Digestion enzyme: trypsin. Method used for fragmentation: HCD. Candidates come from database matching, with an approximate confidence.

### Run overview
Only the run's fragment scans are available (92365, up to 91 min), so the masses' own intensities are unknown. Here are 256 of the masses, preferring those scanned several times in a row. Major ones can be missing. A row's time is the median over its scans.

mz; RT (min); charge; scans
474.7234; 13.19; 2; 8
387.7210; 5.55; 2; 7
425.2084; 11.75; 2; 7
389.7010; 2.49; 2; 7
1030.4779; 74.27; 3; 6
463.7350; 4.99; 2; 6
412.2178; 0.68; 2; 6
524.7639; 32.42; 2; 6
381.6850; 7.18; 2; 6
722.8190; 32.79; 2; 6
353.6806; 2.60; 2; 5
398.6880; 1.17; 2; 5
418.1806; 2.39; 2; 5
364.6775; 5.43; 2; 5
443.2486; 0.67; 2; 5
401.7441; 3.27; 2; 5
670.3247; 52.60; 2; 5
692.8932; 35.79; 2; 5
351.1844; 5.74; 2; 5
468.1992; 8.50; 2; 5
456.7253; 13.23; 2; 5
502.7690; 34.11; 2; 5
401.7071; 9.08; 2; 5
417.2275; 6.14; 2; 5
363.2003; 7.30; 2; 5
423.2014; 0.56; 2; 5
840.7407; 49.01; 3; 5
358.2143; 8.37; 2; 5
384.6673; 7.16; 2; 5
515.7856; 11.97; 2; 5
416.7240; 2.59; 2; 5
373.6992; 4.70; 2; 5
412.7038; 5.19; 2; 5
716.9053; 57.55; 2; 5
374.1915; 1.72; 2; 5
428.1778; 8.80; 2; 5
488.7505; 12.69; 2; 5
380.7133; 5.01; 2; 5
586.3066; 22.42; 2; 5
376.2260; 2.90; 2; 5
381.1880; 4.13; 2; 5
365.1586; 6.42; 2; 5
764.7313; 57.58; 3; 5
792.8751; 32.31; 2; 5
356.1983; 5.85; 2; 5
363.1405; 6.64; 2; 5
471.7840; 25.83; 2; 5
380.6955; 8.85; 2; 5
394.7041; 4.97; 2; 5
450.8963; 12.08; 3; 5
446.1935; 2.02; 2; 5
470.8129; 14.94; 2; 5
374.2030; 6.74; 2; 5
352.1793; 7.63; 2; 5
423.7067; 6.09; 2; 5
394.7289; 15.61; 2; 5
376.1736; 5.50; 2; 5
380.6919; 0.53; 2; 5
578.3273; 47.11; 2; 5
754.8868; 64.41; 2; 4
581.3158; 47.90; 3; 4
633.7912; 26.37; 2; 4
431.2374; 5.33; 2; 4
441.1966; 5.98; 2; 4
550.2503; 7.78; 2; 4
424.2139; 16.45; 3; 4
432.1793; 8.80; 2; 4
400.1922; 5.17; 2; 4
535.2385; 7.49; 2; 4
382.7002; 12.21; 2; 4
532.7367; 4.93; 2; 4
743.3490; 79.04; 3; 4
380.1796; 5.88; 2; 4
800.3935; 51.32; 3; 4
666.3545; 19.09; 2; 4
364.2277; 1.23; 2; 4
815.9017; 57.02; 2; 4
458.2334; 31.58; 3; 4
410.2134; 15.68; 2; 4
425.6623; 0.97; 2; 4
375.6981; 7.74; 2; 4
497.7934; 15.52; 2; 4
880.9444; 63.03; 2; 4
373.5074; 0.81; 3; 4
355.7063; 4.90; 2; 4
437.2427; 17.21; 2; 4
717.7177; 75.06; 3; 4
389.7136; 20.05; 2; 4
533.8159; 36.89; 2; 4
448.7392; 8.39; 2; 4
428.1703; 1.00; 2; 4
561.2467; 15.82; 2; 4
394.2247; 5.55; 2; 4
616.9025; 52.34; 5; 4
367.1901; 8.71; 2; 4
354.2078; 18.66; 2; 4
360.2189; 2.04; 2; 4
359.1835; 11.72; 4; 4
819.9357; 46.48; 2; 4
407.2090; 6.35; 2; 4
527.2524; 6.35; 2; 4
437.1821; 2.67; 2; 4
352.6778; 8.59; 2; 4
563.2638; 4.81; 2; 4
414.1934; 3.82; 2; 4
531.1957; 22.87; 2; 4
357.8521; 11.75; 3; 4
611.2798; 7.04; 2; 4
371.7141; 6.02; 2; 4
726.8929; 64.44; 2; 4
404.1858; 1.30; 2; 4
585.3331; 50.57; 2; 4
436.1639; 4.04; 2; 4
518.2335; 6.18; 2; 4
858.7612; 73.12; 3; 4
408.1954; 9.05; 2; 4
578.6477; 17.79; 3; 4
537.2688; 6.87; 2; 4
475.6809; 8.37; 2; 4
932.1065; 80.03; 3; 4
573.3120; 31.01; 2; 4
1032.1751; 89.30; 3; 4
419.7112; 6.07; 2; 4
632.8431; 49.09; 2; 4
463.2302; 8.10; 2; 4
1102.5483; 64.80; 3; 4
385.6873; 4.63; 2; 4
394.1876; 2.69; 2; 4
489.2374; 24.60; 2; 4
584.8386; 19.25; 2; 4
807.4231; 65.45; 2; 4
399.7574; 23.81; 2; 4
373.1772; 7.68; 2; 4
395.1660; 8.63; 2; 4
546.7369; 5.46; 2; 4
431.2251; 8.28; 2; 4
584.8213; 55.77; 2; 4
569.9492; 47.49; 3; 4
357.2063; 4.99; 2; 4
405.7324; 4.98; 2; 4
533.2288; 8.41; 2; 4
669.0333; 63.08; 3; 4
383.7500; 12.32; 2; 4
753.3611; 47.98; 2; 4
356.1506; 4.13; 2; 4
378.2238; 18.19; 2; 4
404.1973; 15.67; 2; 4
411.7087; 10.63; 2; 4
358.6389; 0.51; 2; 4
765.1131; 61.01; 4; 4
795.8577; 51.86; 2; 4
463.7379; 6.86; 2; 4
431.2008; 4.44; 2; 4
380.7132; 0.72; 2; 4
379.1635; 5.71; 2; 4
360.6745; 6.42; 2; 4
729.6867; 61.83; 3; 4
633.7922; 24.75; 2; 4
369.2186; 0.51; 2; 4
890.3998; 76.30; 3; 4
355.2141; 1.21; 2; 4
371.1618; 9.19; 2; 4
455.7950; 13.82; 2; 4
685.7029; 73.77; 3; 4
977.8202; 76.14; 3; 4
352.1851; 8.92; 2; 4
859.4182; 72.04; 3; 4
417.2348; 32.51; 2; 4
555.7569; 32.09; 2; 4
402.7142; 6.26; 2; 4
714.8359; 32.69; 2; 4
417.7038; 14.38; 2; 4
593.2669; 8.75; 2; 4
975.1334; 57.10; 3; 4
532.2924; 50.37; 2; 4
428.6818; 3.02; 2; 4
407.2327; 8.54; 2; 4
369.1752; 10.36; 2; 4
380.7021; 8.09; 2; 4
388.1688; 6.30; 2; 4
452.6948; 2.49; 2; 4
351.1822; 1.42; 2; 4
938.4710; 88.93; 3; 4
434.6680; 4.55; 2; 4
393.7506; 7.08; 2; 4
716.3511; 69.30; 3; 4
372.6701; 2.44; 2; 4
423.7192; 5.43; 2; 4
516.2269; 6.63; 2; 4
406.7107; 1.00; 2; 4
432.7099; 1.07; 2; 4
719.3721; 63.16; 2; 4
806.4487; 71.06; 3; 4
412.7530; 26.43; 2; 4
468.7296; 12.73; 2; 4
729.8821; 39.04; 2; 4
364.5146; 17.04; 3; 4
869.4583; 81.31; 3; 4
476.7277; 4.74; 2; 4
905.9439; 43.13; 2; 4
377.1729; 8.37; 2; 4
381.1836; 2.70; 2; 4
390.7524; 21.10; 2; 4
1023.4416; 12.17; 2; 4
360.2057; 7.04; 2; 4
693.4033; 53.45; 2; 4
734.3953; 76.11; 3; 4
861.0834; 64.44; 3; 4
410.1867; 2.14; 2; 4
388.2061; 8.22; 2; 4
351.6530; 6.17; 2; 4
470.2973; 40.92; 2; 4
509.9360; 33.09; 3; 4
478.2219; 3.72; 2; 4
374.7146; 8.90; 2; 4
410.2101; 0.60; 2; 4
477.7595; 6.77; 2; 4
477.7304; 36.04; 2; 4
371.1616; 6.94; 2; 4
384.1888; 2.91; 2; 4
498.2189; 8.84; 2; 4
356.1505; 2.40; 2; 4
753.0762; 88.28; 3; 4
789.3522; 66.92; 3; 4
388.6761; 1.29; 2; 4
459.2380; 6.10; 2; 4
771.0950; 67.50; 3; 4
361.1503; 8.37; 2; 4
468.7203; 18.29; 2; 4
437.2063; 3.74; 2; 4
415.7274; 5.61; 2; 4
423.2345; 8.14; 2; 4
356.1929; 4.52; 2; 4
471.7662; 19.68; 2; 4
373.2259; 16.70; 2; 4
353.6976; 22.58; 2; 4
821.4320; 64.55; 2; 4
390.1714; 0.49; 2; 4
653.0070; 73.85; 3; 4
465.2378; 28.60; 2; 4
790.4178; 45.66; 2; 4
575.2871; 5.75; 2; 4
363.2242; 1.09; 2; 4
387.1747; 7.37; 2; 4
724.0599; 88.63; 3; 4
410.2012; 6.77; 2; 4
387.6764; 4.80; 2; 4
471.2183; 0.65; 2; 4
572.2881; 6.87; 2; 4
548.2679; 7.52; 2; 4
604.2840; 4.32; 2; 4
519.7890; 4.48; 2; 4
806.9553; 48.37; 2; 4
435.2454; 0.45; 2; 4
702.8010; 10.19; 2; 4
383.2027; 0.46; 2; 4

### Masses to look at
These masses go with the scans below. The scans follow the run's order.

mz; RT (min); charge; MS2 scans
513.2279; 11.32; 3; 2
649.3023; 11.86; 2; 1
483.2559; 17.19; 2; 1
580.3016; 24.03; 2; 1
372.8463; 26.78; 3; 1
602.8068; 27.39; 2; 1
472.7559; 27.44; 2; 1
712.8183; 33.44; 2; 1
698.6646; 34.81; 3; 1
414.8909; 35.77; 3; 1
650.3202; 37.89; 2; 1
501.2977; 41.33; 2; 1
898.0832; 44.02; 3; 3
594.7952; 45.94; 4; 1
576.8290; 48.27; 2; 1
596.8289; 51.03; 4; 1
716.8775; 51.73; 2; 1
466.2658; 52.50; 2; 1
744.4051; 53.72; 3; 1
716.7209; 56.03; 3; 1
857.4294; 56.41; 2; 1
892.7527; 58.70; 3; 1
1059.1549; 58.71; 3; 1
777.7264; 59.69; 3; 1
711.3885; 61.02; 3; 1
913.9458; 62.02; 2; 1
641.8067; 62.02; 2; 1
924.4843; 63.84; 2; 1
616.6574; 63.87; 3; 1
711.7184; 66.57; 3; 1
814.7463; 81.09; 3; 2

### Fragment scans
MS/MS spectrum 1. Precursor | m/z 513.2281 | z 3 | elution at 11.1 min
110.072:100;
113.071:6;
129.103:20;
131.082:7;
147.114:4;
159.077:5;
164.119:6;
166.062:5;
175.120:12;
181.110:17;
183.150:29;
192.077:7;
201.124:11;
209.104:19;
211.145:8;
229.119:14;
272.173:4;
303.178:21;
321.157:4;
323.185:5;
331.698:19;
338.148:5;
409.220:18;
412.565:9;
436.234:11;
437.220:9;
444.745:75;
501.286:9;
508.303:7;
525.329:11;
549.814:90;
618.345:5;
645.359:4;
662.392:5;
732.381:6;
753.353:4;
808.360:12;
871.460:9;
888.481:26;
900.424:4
Annotation:
175.120	y1
303.178	y2
808.360	y7
159.077	b2
131.082	a2
110.072	immonium H
Candidate: GTMTTTHSYT[-18.0106]GDQR (speculative, 15%); alternatively GTMTTTHSYTGD[-18.0106]QR (speculative, 10%); alternatively GTMTTTHS[-18.0106]YTGDQR (speculative, 10%)
Too few site-determining ions to place the modification firmly.

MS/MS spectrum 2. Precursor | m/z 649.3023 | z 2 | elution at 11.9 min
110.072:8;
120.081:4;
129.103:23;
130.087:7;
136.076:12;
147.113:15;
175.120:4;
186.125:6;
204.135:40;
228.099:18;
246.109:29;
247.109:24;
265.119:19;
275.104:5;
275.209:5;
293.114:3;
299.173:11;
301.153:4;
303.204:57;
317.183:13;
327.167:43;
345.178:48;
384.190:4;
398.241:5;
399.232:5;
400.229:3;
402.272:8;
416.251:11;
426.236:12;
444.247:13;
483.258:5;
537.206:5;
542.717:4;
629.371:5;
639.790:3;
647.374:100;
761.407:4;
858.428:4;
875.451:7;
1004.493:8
Annotation:
147.113	y1
275.209	y2
761.407	y6
875.451	y7
1004.493	y8
293.114	b2
129.103	y1-H2O
130.087	y1-NH3
858.428	y7-NH3
275.104	b2-H2O
265.119	a2
136.076	immonium Y
Candidate: EYENDEELKK via the M+1 peak (good, 95%)

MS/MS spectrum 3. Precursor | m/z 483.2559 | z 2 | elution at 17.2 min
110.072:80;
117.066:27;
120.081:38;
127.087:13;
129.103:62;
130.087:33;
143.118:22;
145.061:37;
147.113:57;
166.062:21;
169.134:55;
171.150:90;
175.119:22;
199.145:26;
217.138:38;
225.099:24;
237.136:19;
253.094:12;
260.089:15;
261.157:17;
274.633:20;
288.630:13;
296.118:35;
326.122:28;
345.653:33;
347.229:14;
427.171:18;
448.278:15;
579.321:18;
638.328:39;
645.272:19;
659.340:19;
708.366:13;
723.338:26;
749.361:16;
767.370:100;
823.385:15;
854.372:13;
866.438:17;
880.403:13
Annotation:
175.119	y1
638.328	y5
767.370	y6
866.438	y7
199.145	b2
749.361	y6-H2O
171.150	a2
120.081	immonium F
Candidate: VVETFQSR (firm, 98%)
Apparently also in the isolation window: SGDEMTSLK (2+), giving b2 145.061, y1 147.113, b3 260.089, y3 347.229, y4 448.278, y5 579.321, y6 708.366, y7 823.385

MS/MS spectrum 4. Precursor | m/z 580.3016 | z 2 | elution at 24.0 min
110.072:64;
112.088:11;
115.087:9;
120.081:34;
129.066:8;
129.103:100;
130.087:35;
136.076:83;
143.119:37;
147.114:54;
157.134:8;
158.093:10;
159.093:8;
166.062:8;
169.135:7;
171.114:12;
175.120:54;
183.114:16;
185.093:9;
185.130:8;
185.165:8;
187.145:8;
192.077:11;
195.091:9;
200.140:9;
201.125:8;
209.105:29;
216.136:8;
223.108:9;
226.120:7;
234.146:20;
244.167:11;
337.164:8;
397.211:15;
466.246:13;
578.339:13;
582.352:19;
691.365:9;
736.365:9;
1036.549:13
Annotation:
147.114	y1
209.105	b2
337.164	b3
129.103	y1-H2O
130.087	y1-NH3
110.072	immonium H
120.081	immonium F
Candidate: AHQLVMEGFK (good, 90%)

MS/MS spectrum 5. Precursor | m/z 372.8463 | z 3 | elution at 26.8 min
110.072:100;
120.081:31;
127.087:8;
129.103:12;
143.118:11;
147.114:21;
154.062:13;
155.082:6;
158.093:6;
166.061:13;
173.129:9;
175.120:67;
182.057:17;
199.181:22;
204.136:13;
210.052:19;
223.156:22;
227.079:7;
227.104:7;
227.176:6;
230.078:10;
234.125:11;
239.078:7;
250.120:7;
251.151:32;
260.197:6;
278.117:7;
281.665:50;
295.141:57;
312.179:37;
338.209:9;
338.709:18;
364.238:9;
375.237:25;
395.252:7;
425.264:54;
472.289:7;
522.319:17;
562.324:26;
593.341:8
Annotation:
175.120	y1
312.179	y2
425.264	y3
522.319	y4
158.093	y1-NH3
110.072	immonium H
120.081	immonium F
Candidate: SNMDFPIHR (good, 95%)

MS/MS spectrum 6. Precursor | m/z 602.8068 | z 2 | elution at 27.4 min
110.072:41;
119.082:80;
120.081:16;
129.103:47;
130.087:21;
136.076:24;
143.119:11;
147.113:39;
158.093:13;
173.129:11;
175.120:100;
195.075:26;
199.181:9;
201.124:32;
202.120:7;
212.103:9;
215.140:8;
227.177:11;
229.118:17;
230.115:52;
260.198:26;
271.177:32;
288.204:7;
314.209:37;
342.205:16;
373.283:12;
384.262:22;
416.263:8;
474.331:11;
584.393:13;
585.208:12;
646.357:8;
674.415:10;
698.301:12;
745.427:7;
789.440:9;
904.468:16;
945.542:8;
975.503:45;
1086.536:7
Annotation:
147.113	y1
260.198	y2
373.283	y3
474.331	y4
674.415	y6
789.440	y7
904.468	y8
975.503	y9
230.115	b2
129.103	y1-H2O
130.087	y1-NH3
1086.536	y10-NH3
212.103	b2-H2O
202.120	a2
Candidate: TQADDAETIIK (firm, 99%)

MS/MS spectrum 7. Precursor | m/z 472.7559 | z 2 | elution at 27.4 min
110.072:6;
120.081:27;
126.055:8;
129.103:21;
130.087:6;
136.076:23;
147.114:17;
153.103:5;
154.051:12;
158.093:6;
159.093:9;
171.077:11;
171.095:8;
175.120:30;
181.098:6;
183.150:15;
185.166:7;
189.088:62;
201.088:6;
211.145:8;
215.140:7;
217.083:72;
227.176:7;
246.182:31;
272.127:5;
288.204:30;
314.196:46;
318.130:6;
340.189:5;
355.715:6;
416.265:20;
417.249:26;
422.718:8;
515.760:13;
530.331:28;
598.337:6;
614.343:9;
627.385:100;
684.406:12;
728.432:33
Annotation:
175.120	y1
288.204	y2
417.249	y3
530.331	y4
627.385	y5
314.196	y5^2+
728.432	y6
217.083	b2
318.130	b3
158.093	y1-NH3
355.715	y6-H2O^2+
189.088	a2
183.150	internal PI-CO
211.145	internal PI
340.189	internal PIE
Candidate: SETPIELR (firm, 99%)

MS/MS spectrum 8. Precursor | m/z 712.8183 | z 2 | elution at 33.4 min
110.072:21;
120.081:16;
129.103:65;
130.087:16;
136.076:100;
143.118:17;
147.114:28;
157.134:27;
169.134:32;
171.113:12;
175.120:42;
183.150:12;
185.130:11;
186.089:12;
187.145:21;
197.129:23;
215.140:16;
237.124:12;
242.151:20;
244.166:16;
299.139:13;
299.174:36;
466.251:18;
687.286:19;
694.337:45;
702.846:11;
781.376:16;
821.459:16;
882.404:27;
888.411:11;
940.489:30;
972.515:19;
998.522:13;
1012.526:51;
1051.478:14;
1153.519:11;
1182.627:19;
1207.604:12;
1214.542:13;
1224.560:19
Annotation:
175.120	y1
694.337	y5
882.404	y7
185.130	b2
299.174	b3
157.134	a2
136.076	immonium Y
Candidate: AINDEGMPMYQR (fair, 70%)

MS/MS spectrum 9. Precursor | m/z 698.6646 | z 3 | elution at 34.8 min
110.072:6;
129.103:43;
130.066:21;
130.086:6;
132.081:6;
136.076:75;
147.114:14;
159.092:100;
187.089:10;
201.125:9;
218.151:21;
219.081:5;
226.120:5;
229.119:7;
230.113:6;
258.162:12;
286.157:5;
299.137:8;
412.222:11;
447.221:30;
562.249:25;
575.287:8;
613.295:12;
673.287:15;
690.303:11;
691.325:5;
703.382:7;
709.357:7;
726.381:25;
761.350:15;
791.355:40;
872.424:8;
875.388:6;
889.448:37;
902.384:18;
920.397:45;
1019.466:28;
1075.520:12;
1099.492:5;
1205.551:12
Annotation:
147.114	y1
218.151	y2
447.221	y5
562.249	y6
690.303	y7
791.355	y8
920.397	y9
1019.466	y10
1205.551	y11
412.222	b4
613.295	b6
726.381	b7
889.448	b8
1075.520	b9
129.103	y1-H2O
130.086	y1-NH3
201.125	y2-NH3
187.089	y4-NH3^2+
673.287	y7-NH3
902.384	y9-H2O
709.357	b7-NH3
872.424	b8-NH3
229.119	internal VE
230.113	internal TQ
258.162	internal WV-CO
286.157	internal WV
299.137	internal PSN
575.287	internal PSNLY
136.076	immonium Y
159.092	immonium W
Candidate: ADKPSNLYWVETQDGGDAK (firm, 99%)

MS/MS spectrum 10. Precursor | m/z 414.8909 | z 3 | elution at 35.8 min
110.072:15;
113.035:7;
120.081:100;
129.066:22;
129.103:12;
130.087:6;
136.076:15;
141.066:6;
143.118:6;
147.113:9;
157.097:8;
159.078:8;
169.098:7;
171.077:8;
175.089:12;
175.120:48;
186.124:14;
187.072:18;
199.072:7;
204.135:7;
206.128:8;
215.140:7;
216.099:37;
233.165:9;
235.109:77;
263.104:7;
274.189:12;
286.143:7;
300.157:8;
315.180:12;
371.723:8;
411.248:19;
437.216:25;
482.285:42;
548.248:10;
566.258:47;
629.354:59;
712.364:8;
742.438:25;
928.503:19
Annotation:
175.120	y1
274.189	y2
411.248	y3
206.128	y3^2+
482.285	y4
629.354	y5
315.180	y5^2+
742.438	y6
371.723	y6^2+
928.503	y8
216.099	b2
199.072	b2-NH3
129.103	internal VG-CO
157.097	internal VG
159.078	internal GE-CO
187.072	internal GE
286.143	internal VGE
300.157	internal GEL
110.072	immonium H
120.081	immonium F
Candidate: TNVGELFAHVR (firm, 99%)

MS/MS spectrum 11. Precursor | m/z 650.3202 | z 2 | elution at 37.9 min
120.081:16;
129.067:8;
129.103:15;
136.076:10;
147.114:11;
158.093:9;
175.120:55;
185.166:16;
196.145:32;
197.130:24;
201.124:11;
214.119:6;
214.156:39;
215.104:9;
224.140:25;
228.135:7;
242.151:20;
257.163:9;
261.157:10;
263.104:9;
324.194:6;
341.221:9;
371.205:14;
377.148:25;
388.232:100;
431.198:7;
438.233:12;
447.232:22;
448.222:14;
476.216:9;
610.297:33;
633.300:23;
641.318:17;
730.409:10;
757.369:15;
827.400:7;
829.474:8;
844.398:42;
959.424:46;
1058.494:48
Annotation:
175.120	y1
447.232	y4
610.297	y5
757.369	y6
844.398	y7
959.424	y8
1058.494	y9
242.151	b2
341.221	b3
158.093	y1-NH3
224.140	b2-H2O
324.194	b3-NH3
438.233	b4-H2O
214.156	a2
641.318	prec-H2O^2+
215.104	internal VD
120.081	immonium F
136.076	immonium Y
Candidate: QLVDSFYGTNR (firm, 99%)

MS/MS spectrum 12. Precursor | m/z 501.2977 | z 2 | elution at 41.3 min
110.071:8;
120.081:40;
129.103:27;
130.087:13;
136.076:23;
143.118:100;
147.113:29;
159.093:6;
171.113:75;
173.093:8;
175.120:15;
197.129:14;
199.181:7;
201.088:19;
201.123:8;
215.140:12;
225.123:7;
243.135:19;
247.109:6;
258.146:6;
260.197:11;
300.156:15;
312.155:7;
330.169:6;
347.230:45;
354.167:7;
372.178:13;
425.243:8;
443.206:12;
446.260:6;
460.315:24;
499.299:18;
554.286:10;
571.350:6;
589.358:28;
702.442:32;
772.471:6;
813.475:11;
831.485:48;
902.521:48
Annotation:
147.113	y1
260.197	y2
347.230	y3
460.315	y4
589.358	y5
702.442	y6
831.485	y7
902.521	y8
171.113	b2
300.156	b3
129.103	y1-H2O
130.087	y1-NH3
571.350	y5-H2O
813.475	y7-H2O
143.118	a2
173.093	internal AE-CO
201.088	internal AE
201.123	internal IS
215.140	internal EI-CO
225.123	internal EI-H2O
243.135	internal EI
312.155	internal EIS-H2O
330.169	internal EIS
354.167	internal EIE-H2O
372.178	internal EIE
Candidate: VAEIEISLK (firm, 99%)

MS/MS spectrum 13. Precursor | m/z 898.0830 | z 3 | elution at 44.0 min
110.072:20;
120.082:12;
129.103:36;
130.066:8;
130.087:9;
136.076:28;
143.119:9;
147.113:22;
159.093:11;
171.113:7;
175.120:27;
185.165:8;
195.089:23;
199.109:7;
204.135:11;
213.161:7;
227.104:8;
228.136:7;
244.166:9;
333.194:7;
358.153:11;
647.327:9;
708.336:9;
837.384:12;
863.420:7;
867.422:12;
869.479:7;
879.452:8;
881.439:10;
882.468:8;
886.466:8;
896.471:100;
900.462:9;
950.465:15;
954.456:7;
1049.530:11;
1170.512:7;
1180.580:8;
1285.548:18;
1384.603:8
Annotation:
147.113	y1
204.135	y2
708.336	y7
837.384	y8
950.465	y9
1049.530	y10
1180.580	y11
647.327	b5
867.422	b7
954.456	b8
1170.512	b10
1285.548	b11
1384.603	b12
129.103	y1-H2O
130.087	y1-NH3
886.466	y9-CH4SO
136.076	immonium Y
Candidate: RQQAYGYSSEDVQMVIESM[+15.9949]AAQGK (firm, 99%)

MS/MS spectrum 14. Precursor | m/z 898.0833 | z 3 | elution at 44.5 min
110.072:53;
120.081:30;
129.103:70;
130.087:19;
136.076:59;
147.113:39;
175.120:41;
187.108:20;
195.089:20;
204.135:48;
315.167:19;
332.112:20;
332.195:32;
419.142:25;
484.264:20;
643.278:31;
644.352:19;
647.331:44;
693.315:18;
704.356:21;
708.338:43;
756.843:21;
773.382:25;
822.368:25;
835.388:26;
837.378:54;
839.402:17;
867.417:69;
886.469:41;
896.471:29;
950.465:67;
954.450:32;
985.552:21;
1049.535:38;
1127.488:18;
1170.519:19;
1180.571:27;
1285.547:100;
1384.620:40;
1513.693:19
Same precursor as scan 13. Recurring here: scan 13's b12, y1, y2, y7, y8, y9, y10 and y11.
Annotation:
147.113	y1
204.135	y2
332.195	y3
708.338	y7
837.378	y8
950.465	y9
1049.535	y10
1180.571	y11
484.264	b4
647.331	b5
704.356	b6
867.417	b7
954.450	b8
1170.519	b10
1285.547	b11
643.278	b11^2+
1384.620	b12
756.843	b13^2+
822.368	b14^2+
129.103	y1-H2O
130.087	y1-NH3
187.108	y2-NH3
315.167	y3-NH3
773.382	y8-CH4SO
886.469	y9-CH4SO
332.112	internal SED
419.142	internal SSED
136.076	immonium Y
Candidate: RQQAYGYSSEDVQMVIESM[+15.9949]AAQGK (firm, 99%)

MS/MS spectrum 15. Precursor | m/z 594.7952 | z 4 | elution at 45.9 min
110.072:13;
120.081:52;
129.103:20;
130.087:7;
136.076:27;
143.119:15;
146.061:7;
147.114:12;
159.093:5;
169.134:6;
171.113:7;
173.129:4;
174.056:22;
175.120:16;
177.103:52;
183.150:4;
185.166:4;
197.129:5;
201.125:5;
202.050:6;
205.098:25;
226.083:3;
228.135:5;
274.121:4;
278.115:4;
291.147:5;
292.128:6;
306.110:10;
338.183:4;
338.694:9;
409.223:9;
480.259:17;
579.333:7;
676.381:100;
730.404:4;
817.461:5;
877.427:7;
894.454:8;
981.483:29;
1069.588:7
Annotation:
175.120	y1
409.223	y3
480.259	y4
730.404	y6
1069.588	y9
228.135	internal GLG
110.072	immonium H
120.081	immonium F
Candidate: DSIGLGEDGPTHQPIEHLASFR (tentative, 60%)

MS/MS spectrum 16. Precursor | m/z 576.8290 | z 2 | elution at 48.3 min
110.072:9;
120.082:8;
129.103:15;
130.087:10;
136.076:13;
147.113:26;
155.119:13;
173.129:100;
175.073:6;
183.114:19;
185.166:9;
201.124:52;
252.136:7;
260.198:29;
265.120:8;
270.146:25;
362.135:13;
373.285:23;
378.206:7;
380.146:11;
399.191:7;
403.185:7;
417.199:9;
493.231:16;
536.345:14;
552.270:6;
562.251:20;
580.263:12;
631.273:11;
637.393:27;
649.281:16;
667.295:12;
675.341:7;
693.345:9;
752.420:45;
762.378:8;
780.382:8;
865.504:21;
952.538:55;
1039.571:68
Annotation:
147.113	y1
260.198	y2
373.285	y3
536.345	y4
637.393	y5
752.420	y6
865.504	y7
952.538	y8
1039.571	y9
201.124	b2
780.382	b7
129.103	y1-H2O
130.087	y1-NH3
183.114	b2-H2O
270.146	b3-H2O
173.129	a2
175.073	internal SS
265.120	internal TY
362.135	internal DTY-H2O
378.206	internal TYI
380.146	internal DTY
403.185	internal SSLD
417.199	internal SLDT
493.231	internal LDTY
136.076	immonium Y
Candidate: ISSLDTYILK (firm, 99%)

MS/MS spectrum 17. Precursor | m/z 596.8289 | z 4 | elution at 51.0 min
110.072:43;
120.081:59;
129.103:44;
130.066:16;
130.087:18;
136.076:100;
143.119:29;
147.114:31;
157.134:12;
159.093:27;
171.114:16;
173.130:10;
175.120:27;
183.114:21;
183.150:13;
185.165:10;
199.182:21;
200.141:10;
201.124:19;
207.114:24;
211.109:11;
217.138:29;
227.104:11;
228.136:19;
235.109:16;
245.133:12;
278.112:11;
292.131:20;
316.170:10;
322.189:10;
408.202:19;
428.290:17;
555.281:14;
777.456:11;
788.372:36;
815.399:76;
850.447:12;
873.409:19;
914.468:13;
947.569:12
Annotation:
175.120	y1
555.281	y4
815.399	y6
408.202	y6^2+
914.468	y7
228.136	b2
211.109	b2-NH3
200.141	a2
110.072	immonium H
136.076	immonium Y
159.093	immonium W
Candidate: LNSVVGHILHSSILVPYHGWR (good, 90%)

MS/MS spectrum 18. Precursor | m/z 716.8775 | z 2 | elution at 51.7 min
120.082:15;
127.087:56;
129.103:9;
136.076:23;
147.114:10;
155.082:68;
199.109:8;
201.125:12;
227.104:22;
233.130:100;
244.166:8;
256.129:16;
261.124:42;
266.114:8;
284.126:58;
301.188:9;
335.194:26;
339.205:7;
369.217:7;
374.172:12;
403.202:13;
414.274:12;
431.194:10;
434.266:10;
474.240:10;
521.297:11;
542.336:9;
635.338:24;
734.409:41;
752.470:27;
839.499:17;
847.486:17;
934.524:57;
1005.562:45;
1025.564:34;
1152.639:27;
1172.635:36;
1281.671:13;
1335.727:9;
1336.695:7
Annotation:
147.114	y1
244.166	y2
301.188	y3
414.274	y4
542.336	y5
752.470	y7
839.499	y8
1025.564	y10
1172.635	y11
261.124	b2
129.103	y1-H2O
233.130	a2
339.205	internal PLQ
120.082	immonium F
136.076	immonium Y
Candidate: PYFGESPLQLGPK (firm, 98%)

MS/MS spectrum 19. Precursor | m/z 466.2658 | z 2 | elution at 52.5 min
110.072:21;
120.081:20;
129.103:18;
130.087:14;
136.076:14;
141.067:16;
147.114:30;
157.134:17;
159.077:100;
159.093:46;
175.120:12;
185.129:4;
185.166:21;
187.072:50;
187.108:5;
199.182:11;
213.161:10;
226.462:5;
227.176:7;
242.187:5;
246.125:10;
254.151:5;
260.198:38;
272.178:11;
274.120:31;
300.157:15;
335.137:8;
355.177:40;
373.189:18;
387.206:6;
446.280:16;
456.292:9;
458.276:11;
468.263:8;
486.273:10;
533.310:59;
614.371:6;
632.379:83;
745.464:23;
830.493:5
Annotation:
147.114	y1
260.198	y2
446.280	y3
533.310	y4
632.379	y5
745.464	y6
187.072	b2
300.157	b3
129.103	y1-H2O
130.087	y1-NH3
242.187	y2-H2O
614.371	y5-H2O
159.077	a2
157.134	internal AI-CO
185.129	internal AI
185.166	internal IV-CO
187.108	internal VS
213.161	internal IV
246.125	internal SW-CO
274.120	internal SW
355.177	internal VSW-H2O
373.189	internal VSW
387.206	internal SWI
486.273	internal IVSW
159.093	immonium W
Candidate: DAIVSWIK (firm, 99%)

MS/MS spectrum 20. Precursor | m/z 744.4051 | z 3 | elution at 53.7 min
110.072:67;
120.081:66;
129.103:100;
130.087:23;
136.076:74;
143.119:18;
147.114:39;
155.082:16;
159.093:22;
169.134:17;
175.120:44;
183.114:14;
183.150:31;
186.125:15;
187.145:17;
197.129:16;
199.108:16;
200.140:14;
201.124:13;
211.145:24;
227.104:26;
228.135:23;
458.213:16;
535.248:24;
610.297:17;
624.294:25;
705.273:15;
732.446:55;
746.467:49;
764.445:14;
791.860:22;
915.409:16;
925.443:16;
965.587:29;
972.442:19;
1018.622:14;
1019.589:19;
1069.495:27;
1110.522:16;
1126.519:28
Annotation:
175.120	y1
732.446	y6
1018.622	y9
228.135	b2
186.125	y3-H2O^2+
200.140	a2
110.072	immonium H
120.081	immonium F
136.076	immonium Y
Candidate: LNEAYIHQMLTGKPFVTLR (tentative, 60%)

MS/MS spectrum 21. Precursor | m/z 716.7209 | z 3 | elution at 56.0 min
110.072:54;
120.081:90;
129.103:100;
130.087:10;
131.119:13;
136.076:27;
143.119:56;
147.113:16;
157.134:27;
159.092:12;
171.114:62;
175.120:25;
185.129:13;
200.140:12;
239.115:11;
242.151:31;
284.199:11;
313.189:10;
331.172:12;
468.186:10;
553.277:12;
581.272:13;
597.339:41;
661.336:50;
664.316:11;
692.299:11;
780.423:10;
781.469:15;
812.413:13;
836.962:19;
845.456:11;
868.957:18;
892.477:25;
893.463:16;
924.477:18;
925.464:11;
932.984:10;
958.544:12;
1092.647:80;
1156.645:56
Annotation:
175.120	y1
661.336	y5
331.172	y5^2+
845.456	y7
958.544	y8
1156.645	y10
812.413	y14^2+
868.957	y15^2+
932.984	y16^2+
171.114	b2
284.199	b3
597.339	y5-CH4SO
1092.647	y10-CH4SO
836.962	y15-CH4SO^2+
924.477	y16-NH3^2+
143.119	a2
313.189	internal AIQ
468.186	internal NDTH
110.072	immonium H
Candidate: VAIQLNDTHPTLAIPELM[+15.9949]R (firm, 99%)

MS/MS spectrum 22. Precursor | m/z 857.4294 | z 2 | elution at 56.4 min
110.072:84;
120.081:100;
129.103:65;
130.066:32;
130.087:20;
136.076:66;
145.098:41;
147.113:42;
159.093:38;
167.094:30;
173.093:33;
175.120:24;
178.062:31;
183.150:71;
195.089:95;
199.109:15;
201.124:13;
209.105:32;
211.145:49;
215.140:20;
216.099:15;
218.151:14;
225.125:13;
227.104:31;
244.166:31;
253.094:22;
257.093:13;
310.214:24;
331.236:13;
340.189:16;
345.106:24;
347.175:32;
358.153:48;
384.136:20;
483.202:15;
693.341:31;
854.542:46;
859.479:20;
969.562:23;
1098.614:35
Annotation:
147.113	y1
218.151	y2
331.236	y3
854.542	y8
969.562	y9
1098.614	y10
173.093	b2
129.103	y1-H2O
130.087	y1-NH3
201.124	y2-NH3
145.098	a2
340.189	internal PEL
345.106	internal GGDD
Candidate: TAGGDDVEDPELALLAK (good, 90%)

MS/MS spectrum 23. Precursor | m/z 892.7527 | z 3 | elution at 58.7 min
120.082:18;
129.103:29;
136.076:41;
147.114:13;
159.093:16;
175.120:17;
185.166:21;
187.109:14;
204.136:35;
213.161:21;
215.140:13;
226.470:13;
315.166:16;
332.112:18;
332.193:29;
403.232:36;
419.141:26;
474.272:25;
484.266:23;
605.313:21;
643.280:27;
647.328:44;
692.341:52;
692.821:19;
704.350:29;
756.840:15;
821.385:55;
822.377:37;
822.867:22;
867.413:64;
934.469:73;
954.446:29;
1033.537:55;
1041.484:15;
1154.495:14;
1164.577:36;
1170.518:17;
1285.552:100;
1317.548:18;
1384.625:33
Compared with scan 13, this peptide measures about 15.99 Da lighter. Shared peaks include that scan's b5, b7, b8, b10, b11, b12, y1 and y2. Moved by the same mass: that scan's y7 to 692.341, y8 to 821.385, y9 to 934.469, y10 to 1033.537, y11 to 1164.577.
Annotation:
147.114	y1
204.136	y2
332.193	y3
403.232	y4
474.272	y5
605.313	y6
692.341	y7
821.385	y8
934.469	y9
1033.537	y10
1164.577	y11
484.266	b4
647.328	b5
704.350	b6
867.413	b7
954.446	b8
1041.484	b9
1170.518	b10
1285.552	b11
643.280	b11^2+
1384.625	b12
692.821	b12^2+
756.840	b13^2+
129.103	y1-H2O
187.109	y2-NH3
315.166	y3-NH3
185.166	internal VI-CO
213.161	internal VI
332.112	internal SED
419.141	internal SSED
136.076	immonium Y
Candidate: RQQAYGYSSEDVQMVIESMAAQGK (firm, 99%)

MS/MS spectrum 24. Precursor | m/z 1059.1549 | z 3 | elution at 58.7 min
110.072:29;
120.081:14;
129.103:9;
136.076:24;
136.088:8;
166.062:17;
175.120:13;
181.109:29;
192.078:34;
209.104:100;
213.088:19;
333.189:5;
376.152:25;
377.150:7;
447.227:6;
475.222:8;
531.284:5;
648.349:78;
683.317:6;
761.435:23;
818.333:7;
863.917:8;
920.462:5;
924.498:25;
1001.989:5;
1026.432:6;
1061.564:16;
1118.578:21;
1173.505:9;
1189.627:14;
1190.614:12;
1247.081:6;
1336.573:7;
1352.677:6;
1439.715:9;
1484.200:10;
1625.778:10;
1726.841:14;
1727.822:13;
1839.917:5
Annotation:
175.120	y1
333.189	y3
648.349	y6
761.435	y7
924.498	y8
1061.564	y9
531.284	y9^2+
1118.578	y10
1189.627	y11
1352.677	y12
1439.715	y13
1625.778	y15
1726.841	y16
863.917	y16^2+
1839.917	y17
920.462	y17^2+
1001.989	y18^2+
1247.081	y22^2+
1484.200	y26^2+
209.104	b2
683.317	b6
1026.432	b9
1173.505	b10
1336.573	b11
181.109	a2
213.088	internal PD
376.152	internal PDY
377.150	internal NDF
475.222	internal PDYV
110.072	immonium H
120.081	immonium F
136.076	immonium Y
Candidate: AHPDYVNNDFYITGESYAGHYIPAFASR (firm, 99%)

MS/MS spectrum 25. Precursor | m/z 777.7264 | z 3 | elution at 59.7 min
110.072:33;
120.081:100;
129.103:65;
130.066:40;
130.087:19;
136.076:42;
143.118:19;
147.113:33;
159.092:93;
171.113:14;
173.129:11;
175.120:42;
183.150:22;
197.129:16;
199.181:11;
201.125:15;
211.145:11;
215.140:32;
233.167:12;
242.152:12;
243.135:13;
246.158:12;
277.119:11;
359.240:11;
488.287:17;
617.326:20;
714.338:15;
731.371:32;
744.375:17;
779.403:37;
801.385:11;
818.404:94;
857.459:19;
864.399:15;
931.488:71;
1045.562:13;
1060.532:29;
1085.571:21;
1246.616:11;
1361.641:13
Annotation:
175.120	y1
246.158	y2
359.240	y3
488.287	y4
617.326	y5
731.371	y6
818.404	y7
931.488	y8
1060.532	y9
1246.616	y10
1361.641	y11
744.375	b6
857.459	b7
1085.571	b9
714.338	y6-NH3
801.385	y7-NH3
173.129	internal LS-CO
201.125	internal LS
215.140	internal EL-CO
242.152	internal LQ
243.135	internal EL
159.092	immonium W
Candidate: MKENLQILDWELSNEEIAR (firm, 99%)

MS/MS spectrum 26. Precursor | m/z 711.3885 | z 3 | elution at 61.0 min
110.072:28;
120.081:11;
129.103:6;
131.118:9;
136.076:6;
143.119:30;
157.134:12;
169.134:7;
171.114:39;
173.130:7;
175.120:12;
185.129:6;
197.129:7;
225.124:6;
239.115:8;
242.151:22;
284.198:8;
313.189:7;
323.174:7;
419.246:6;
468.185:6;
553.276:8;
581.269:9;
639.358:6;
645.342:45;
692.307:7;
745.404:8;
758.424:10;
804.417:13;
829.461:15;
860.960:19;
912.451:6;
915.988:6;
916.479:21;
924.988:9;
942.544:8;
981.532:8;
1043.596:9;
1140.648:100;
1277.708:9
Against scan 21, the neutral mass is about 16.00 Da lighter. The peaks in common include that scan's b2, b3 and y1. Shifted by that mass, divided by the ion's charge: scan 21's y5 to 645.342, y5^2+ to 323.174, y7 to 829.461, y8 to 942.544, y10 to 1140.648.
Annotation:
175.120	y1
419.246	y3
645.342	y5
323.174	y5^2+
758.424	y6
829.461	y7
942.544	y8
1043.596	y9
1140.648	y10
1277.708	y11
639.358	y11^2+
804.417	y14^2+
860.960	y15^2+
924.988	y16^2+
981.532	y17^2+
171.114	b2
284.198	b3
915.988	y16-H2O^2+
916.479	y16-NH3^2+
143.119	a2
157.134	internal AI-CO
185.129	internal AI
239.115	internal TH
242.151	internal IQ
313.189	internal AIQ
468.185	internal NDTH
110.072	immonium H
Candidate: VAIQLNDTHPTLAIPELMR (firm, 99%)

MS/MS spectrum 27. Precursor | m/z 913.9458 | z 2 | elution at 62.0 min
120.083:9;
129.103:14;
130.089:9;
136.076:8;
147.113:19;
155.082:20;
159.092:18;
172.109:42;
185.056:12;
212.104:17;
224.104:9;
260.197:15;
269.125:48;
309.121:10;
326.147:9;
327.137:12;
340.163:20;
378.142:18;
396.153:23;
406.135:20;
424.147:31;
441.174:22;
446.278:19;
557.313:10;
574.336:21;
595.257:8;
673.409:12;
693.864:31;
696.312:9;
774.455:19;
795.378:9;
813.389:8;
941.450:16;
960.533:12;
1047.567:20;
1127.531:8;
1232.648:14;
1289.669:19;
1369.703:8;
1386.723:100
Annotation:
147.113	y1
260.197	y2
446.278	y3
574.336	y4
673.409	y5
774.455	y6
960.533	y7
1047.567	y8
1232.648	y10
1289.669	y11
1386.723	y12
693.864	y12^2+
441.174	b5
129.103	y1-H2O
130.089	y1-NH3
557.313	y4-NH3
1369.703	y12-NH3
309.121	b4-H2O
424.147	b5-NH3
155.082	internal GP
212.104	internal NP
269.125	internal PGN
326.147	internal GPGN
340.163	internal PGGQ
159.092	immonium W
Candidate: DGPGNPGGQSWTVQWLK (firm, 99%)

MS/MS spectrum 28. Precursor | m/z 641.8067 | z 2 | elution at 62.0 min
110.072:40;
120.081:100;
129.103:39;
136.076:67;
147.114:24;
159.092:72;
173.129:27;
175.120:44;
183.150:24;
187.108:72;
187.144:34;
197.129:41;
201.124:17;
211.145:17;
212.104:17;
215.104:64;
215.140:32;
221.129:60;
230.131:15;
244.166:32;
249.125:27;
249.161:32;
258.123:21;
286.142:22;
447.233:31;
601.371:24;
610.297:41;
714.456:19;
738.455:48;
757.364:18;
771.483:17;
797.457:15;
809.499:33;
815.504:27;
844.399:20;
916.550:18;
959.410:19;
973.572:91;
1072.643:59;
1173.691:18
Against scan 11, the neutral mass is about 17.03 Da lighter. Shared peaks include that scan's y1, y4, y5, y6 and y7.
Annotation:
175.120	y1
447.233	y4
610.297	y5
757.364	y6
844.399	y7
197.129	a2
120.081	immonium F
136.076	immonium Y
Candidate: [-17.0265]-QLVDSFYGTNR (firm, 99%)

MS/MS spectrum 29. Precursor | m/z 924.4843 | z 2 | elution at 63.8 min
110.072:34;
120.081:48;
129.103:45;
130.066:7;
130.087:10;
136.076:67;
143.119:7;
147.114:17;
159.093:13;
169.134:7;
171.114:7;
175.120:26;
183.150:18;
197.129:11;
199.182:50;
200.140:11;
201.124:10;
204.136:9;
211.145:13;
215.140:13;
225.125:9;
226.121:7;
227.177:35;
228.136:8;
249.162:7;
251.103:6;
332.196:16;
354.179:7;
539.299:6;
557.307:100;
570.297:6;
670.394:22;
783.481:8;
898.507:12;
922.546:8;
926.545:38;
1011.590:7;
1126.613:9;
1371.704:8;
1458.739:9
Annotation:
147.114	y1
204.136	y2
332.196	y4
557.307	y6
670.394	y7
783.481	y8
898.507	y9
1011.590	y10
1126.613	y11
1371.704	y14
1458.739	y15
227.177	b2
129.103	y1-H2O
130.087	y1-NH3
199.182	a2
183.150	internal LP-CO
211.145	internal LP
226.121	internal PQ
251.103	internal YS
354.179	internal PQGA
136.076	immonium Y
Candidate: IIYSGGMDLDILPQGAGK (firm, 99%)

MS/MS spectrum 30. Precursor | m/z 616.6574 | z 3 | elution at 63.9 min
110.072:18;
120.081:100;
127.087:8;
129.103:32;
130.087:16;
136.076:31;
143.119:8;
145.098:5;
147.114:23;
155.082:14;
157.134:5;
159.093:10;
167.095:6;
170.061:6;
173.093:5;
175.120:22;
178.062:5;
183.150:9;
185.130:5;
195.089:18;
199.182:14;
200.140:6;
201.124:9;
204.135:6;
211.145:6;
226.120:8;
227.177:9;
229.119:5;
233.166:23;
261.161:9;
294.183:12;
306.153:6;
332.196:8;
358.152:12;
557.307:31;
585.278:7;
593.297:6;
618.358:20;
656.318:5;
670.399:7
The same neutral mass as scan 29, at another charge and at about the same time. The peaks in common include scan 29's b2, y1, y2, y4, y6 and y7.
Annotation:
147.114	y1
204.135	y2
332.196	y4
557.307	y6
670.399	y7
227.177	b2
129.103	y1-H2O
130.087	y1-NH3
199.182	a2
136.076	immonium Y
Candidate: IIYSGGMDLDILPQGAGK (good, 90%)

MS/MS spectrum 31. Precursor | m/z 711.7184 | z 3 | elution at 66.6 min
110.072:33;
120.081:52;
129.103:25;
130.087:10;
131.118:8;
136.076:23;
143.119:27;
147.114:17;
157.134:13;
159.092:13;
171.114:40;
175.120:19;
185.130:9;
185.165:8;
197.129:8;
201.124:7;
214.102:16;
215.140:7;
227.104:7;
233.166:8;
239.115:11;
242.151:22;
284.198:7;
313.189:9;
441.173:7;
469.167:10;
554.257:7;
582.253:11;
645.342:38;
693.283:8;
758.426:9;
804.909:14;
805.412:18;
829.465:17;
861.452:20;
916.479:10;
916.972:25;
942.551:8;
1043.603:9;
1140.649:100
Against scan 26, the neutral mass is about 0.99 Da heavier. Shared peaks include that scan's b3, y1, y5, y6, y7, y8, y9 and y10. Moved by the same mass, divided by the ion's charge: that scan's y14^2+ to 804.909, y15^2+ to 861.452.
Annotation:
175.120	y1
645.342	y5
758.426	y6
829.465	y7
942.551	y8
1043.603	y9
1140.649	y10
804.909	y14^2+
861.452	y15^2+
171.114	b2
284.198	b3
916.479	y16-H2O^2+
916.972	y16-NH3^2+
143.119	a2
157.134	internal AI-CO
185.130	internal AI
197.129	internal TL-H2O
215.140	internal TL
227.104	internal PE
239.115	internal TH
242.151	internal IQ
313.189	internal AIQ
469.167	internal N[+0.9840]DTH
110.072	immonium H
805.412	y14^2+ iso1
Candidate: VAIQLN[+0.9840]DTHPTLAIPELMR (good, 90%)

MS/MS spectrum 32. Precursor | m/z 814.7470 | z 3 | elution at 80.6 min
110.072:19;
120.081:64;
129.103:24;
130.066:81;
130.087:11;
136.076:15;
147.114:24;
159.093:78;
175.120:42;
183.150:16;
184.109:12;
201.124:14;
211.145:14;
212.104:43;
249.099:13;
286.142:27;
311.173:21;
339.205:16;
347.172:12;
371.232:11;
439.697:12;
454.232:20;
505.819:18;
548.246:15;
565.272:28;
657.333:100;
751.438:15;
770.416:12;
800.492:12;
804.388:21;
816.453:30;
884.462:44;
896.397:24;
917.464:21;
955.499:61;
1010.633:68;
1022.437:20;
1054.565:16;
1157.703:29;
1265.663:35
Annotation:
175.120	y1
347.172	y3
657.333	y6
770.416	y7
884.462	y8
955.499	y9
1054.565	y10
1265.663	y12
286.142	b3
804.388	b7
917.464	b8
311.173	internal PNV
120.081	immonium F
Candidate: LGDIEEFILM[+15.9949]PNVANLPNVGDR (firm, 99%)
Apparently also in the isolation window: QHVEAPSM[+15.9949]WSIFPLQDLLALK (3+), giving y1 147.114, b5 565.272, y7 800.492, b8 896.397, y9 1010.633, y10 1157.703

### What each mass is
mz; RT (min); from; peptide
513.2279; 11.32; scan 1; GTMTTTHSYT[-18.0106]GDQR (only a guess)
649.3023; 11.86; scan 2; EYENDEELKK via the M+1 peak
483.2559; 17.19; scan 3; VVETFQSR
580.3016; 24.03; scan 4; AHQLVMEGFK
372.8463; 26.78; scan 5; SNMDFPIHR
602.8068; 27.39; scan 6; TQADDAETIIK
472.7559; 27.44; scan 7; SETPIELR
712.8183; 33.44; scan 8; AINDEGMPMYQR (uncertain)
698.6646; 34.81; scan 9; ADKPSNLYWVETQDGGDAK
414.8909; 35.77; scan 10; TNVGELFAHVR
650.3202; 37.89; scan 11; QLVDSFYGTNR
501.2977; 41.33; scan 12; VAEIEISLK
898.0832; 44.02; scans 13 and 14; RQQAYGYSSEDVQMVIESM[+15.9949]AAQGK
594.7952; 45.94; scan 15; DSIGLGEDGPTHQPIEHLASFR (uncertain)
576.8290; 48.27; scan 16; ISSLDTYILK
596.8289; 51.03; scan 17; LNSVVGHILHSSILVPYHGWR
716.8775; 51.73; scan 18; PYFGESPLQLGPK
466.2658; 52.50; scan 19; DAIVSWIK
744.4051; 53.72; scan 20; LNEAYIHQMLTGKPFVTLR (uncertain)
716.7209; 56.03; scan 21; VAIQLNDTHPTLAIPELM[+15.9949]R
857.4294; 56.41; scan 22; TAGGDDVEDPELALLAK
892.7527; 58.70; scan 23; RQQAYGYSSEDVQMVIESMAAQGK
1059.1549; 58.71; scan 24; AHPDYVNNDFYITGESYAGHYIPAFASR
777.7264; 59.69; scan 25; MKENLQILDWELSNEEIAR
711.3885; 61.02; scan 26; VAIQLNDTHPTLAIPELMR
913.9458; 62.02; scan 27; DGPGNPGGQSWTVQWLK
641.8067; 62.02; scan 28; [-17.0265]-QLVDSFYGTNR
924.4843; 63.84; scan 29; IIYSGGMDLDILPQGAGK
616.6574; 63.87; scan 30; IIYSGGMDLDILPQGAGK
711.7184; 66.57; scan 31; VAIQLN[+0.9840]DTHPTLAIPELMR
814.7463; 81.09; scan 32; LGDIEEFILM[+15.9949]PNVANLPNVGDR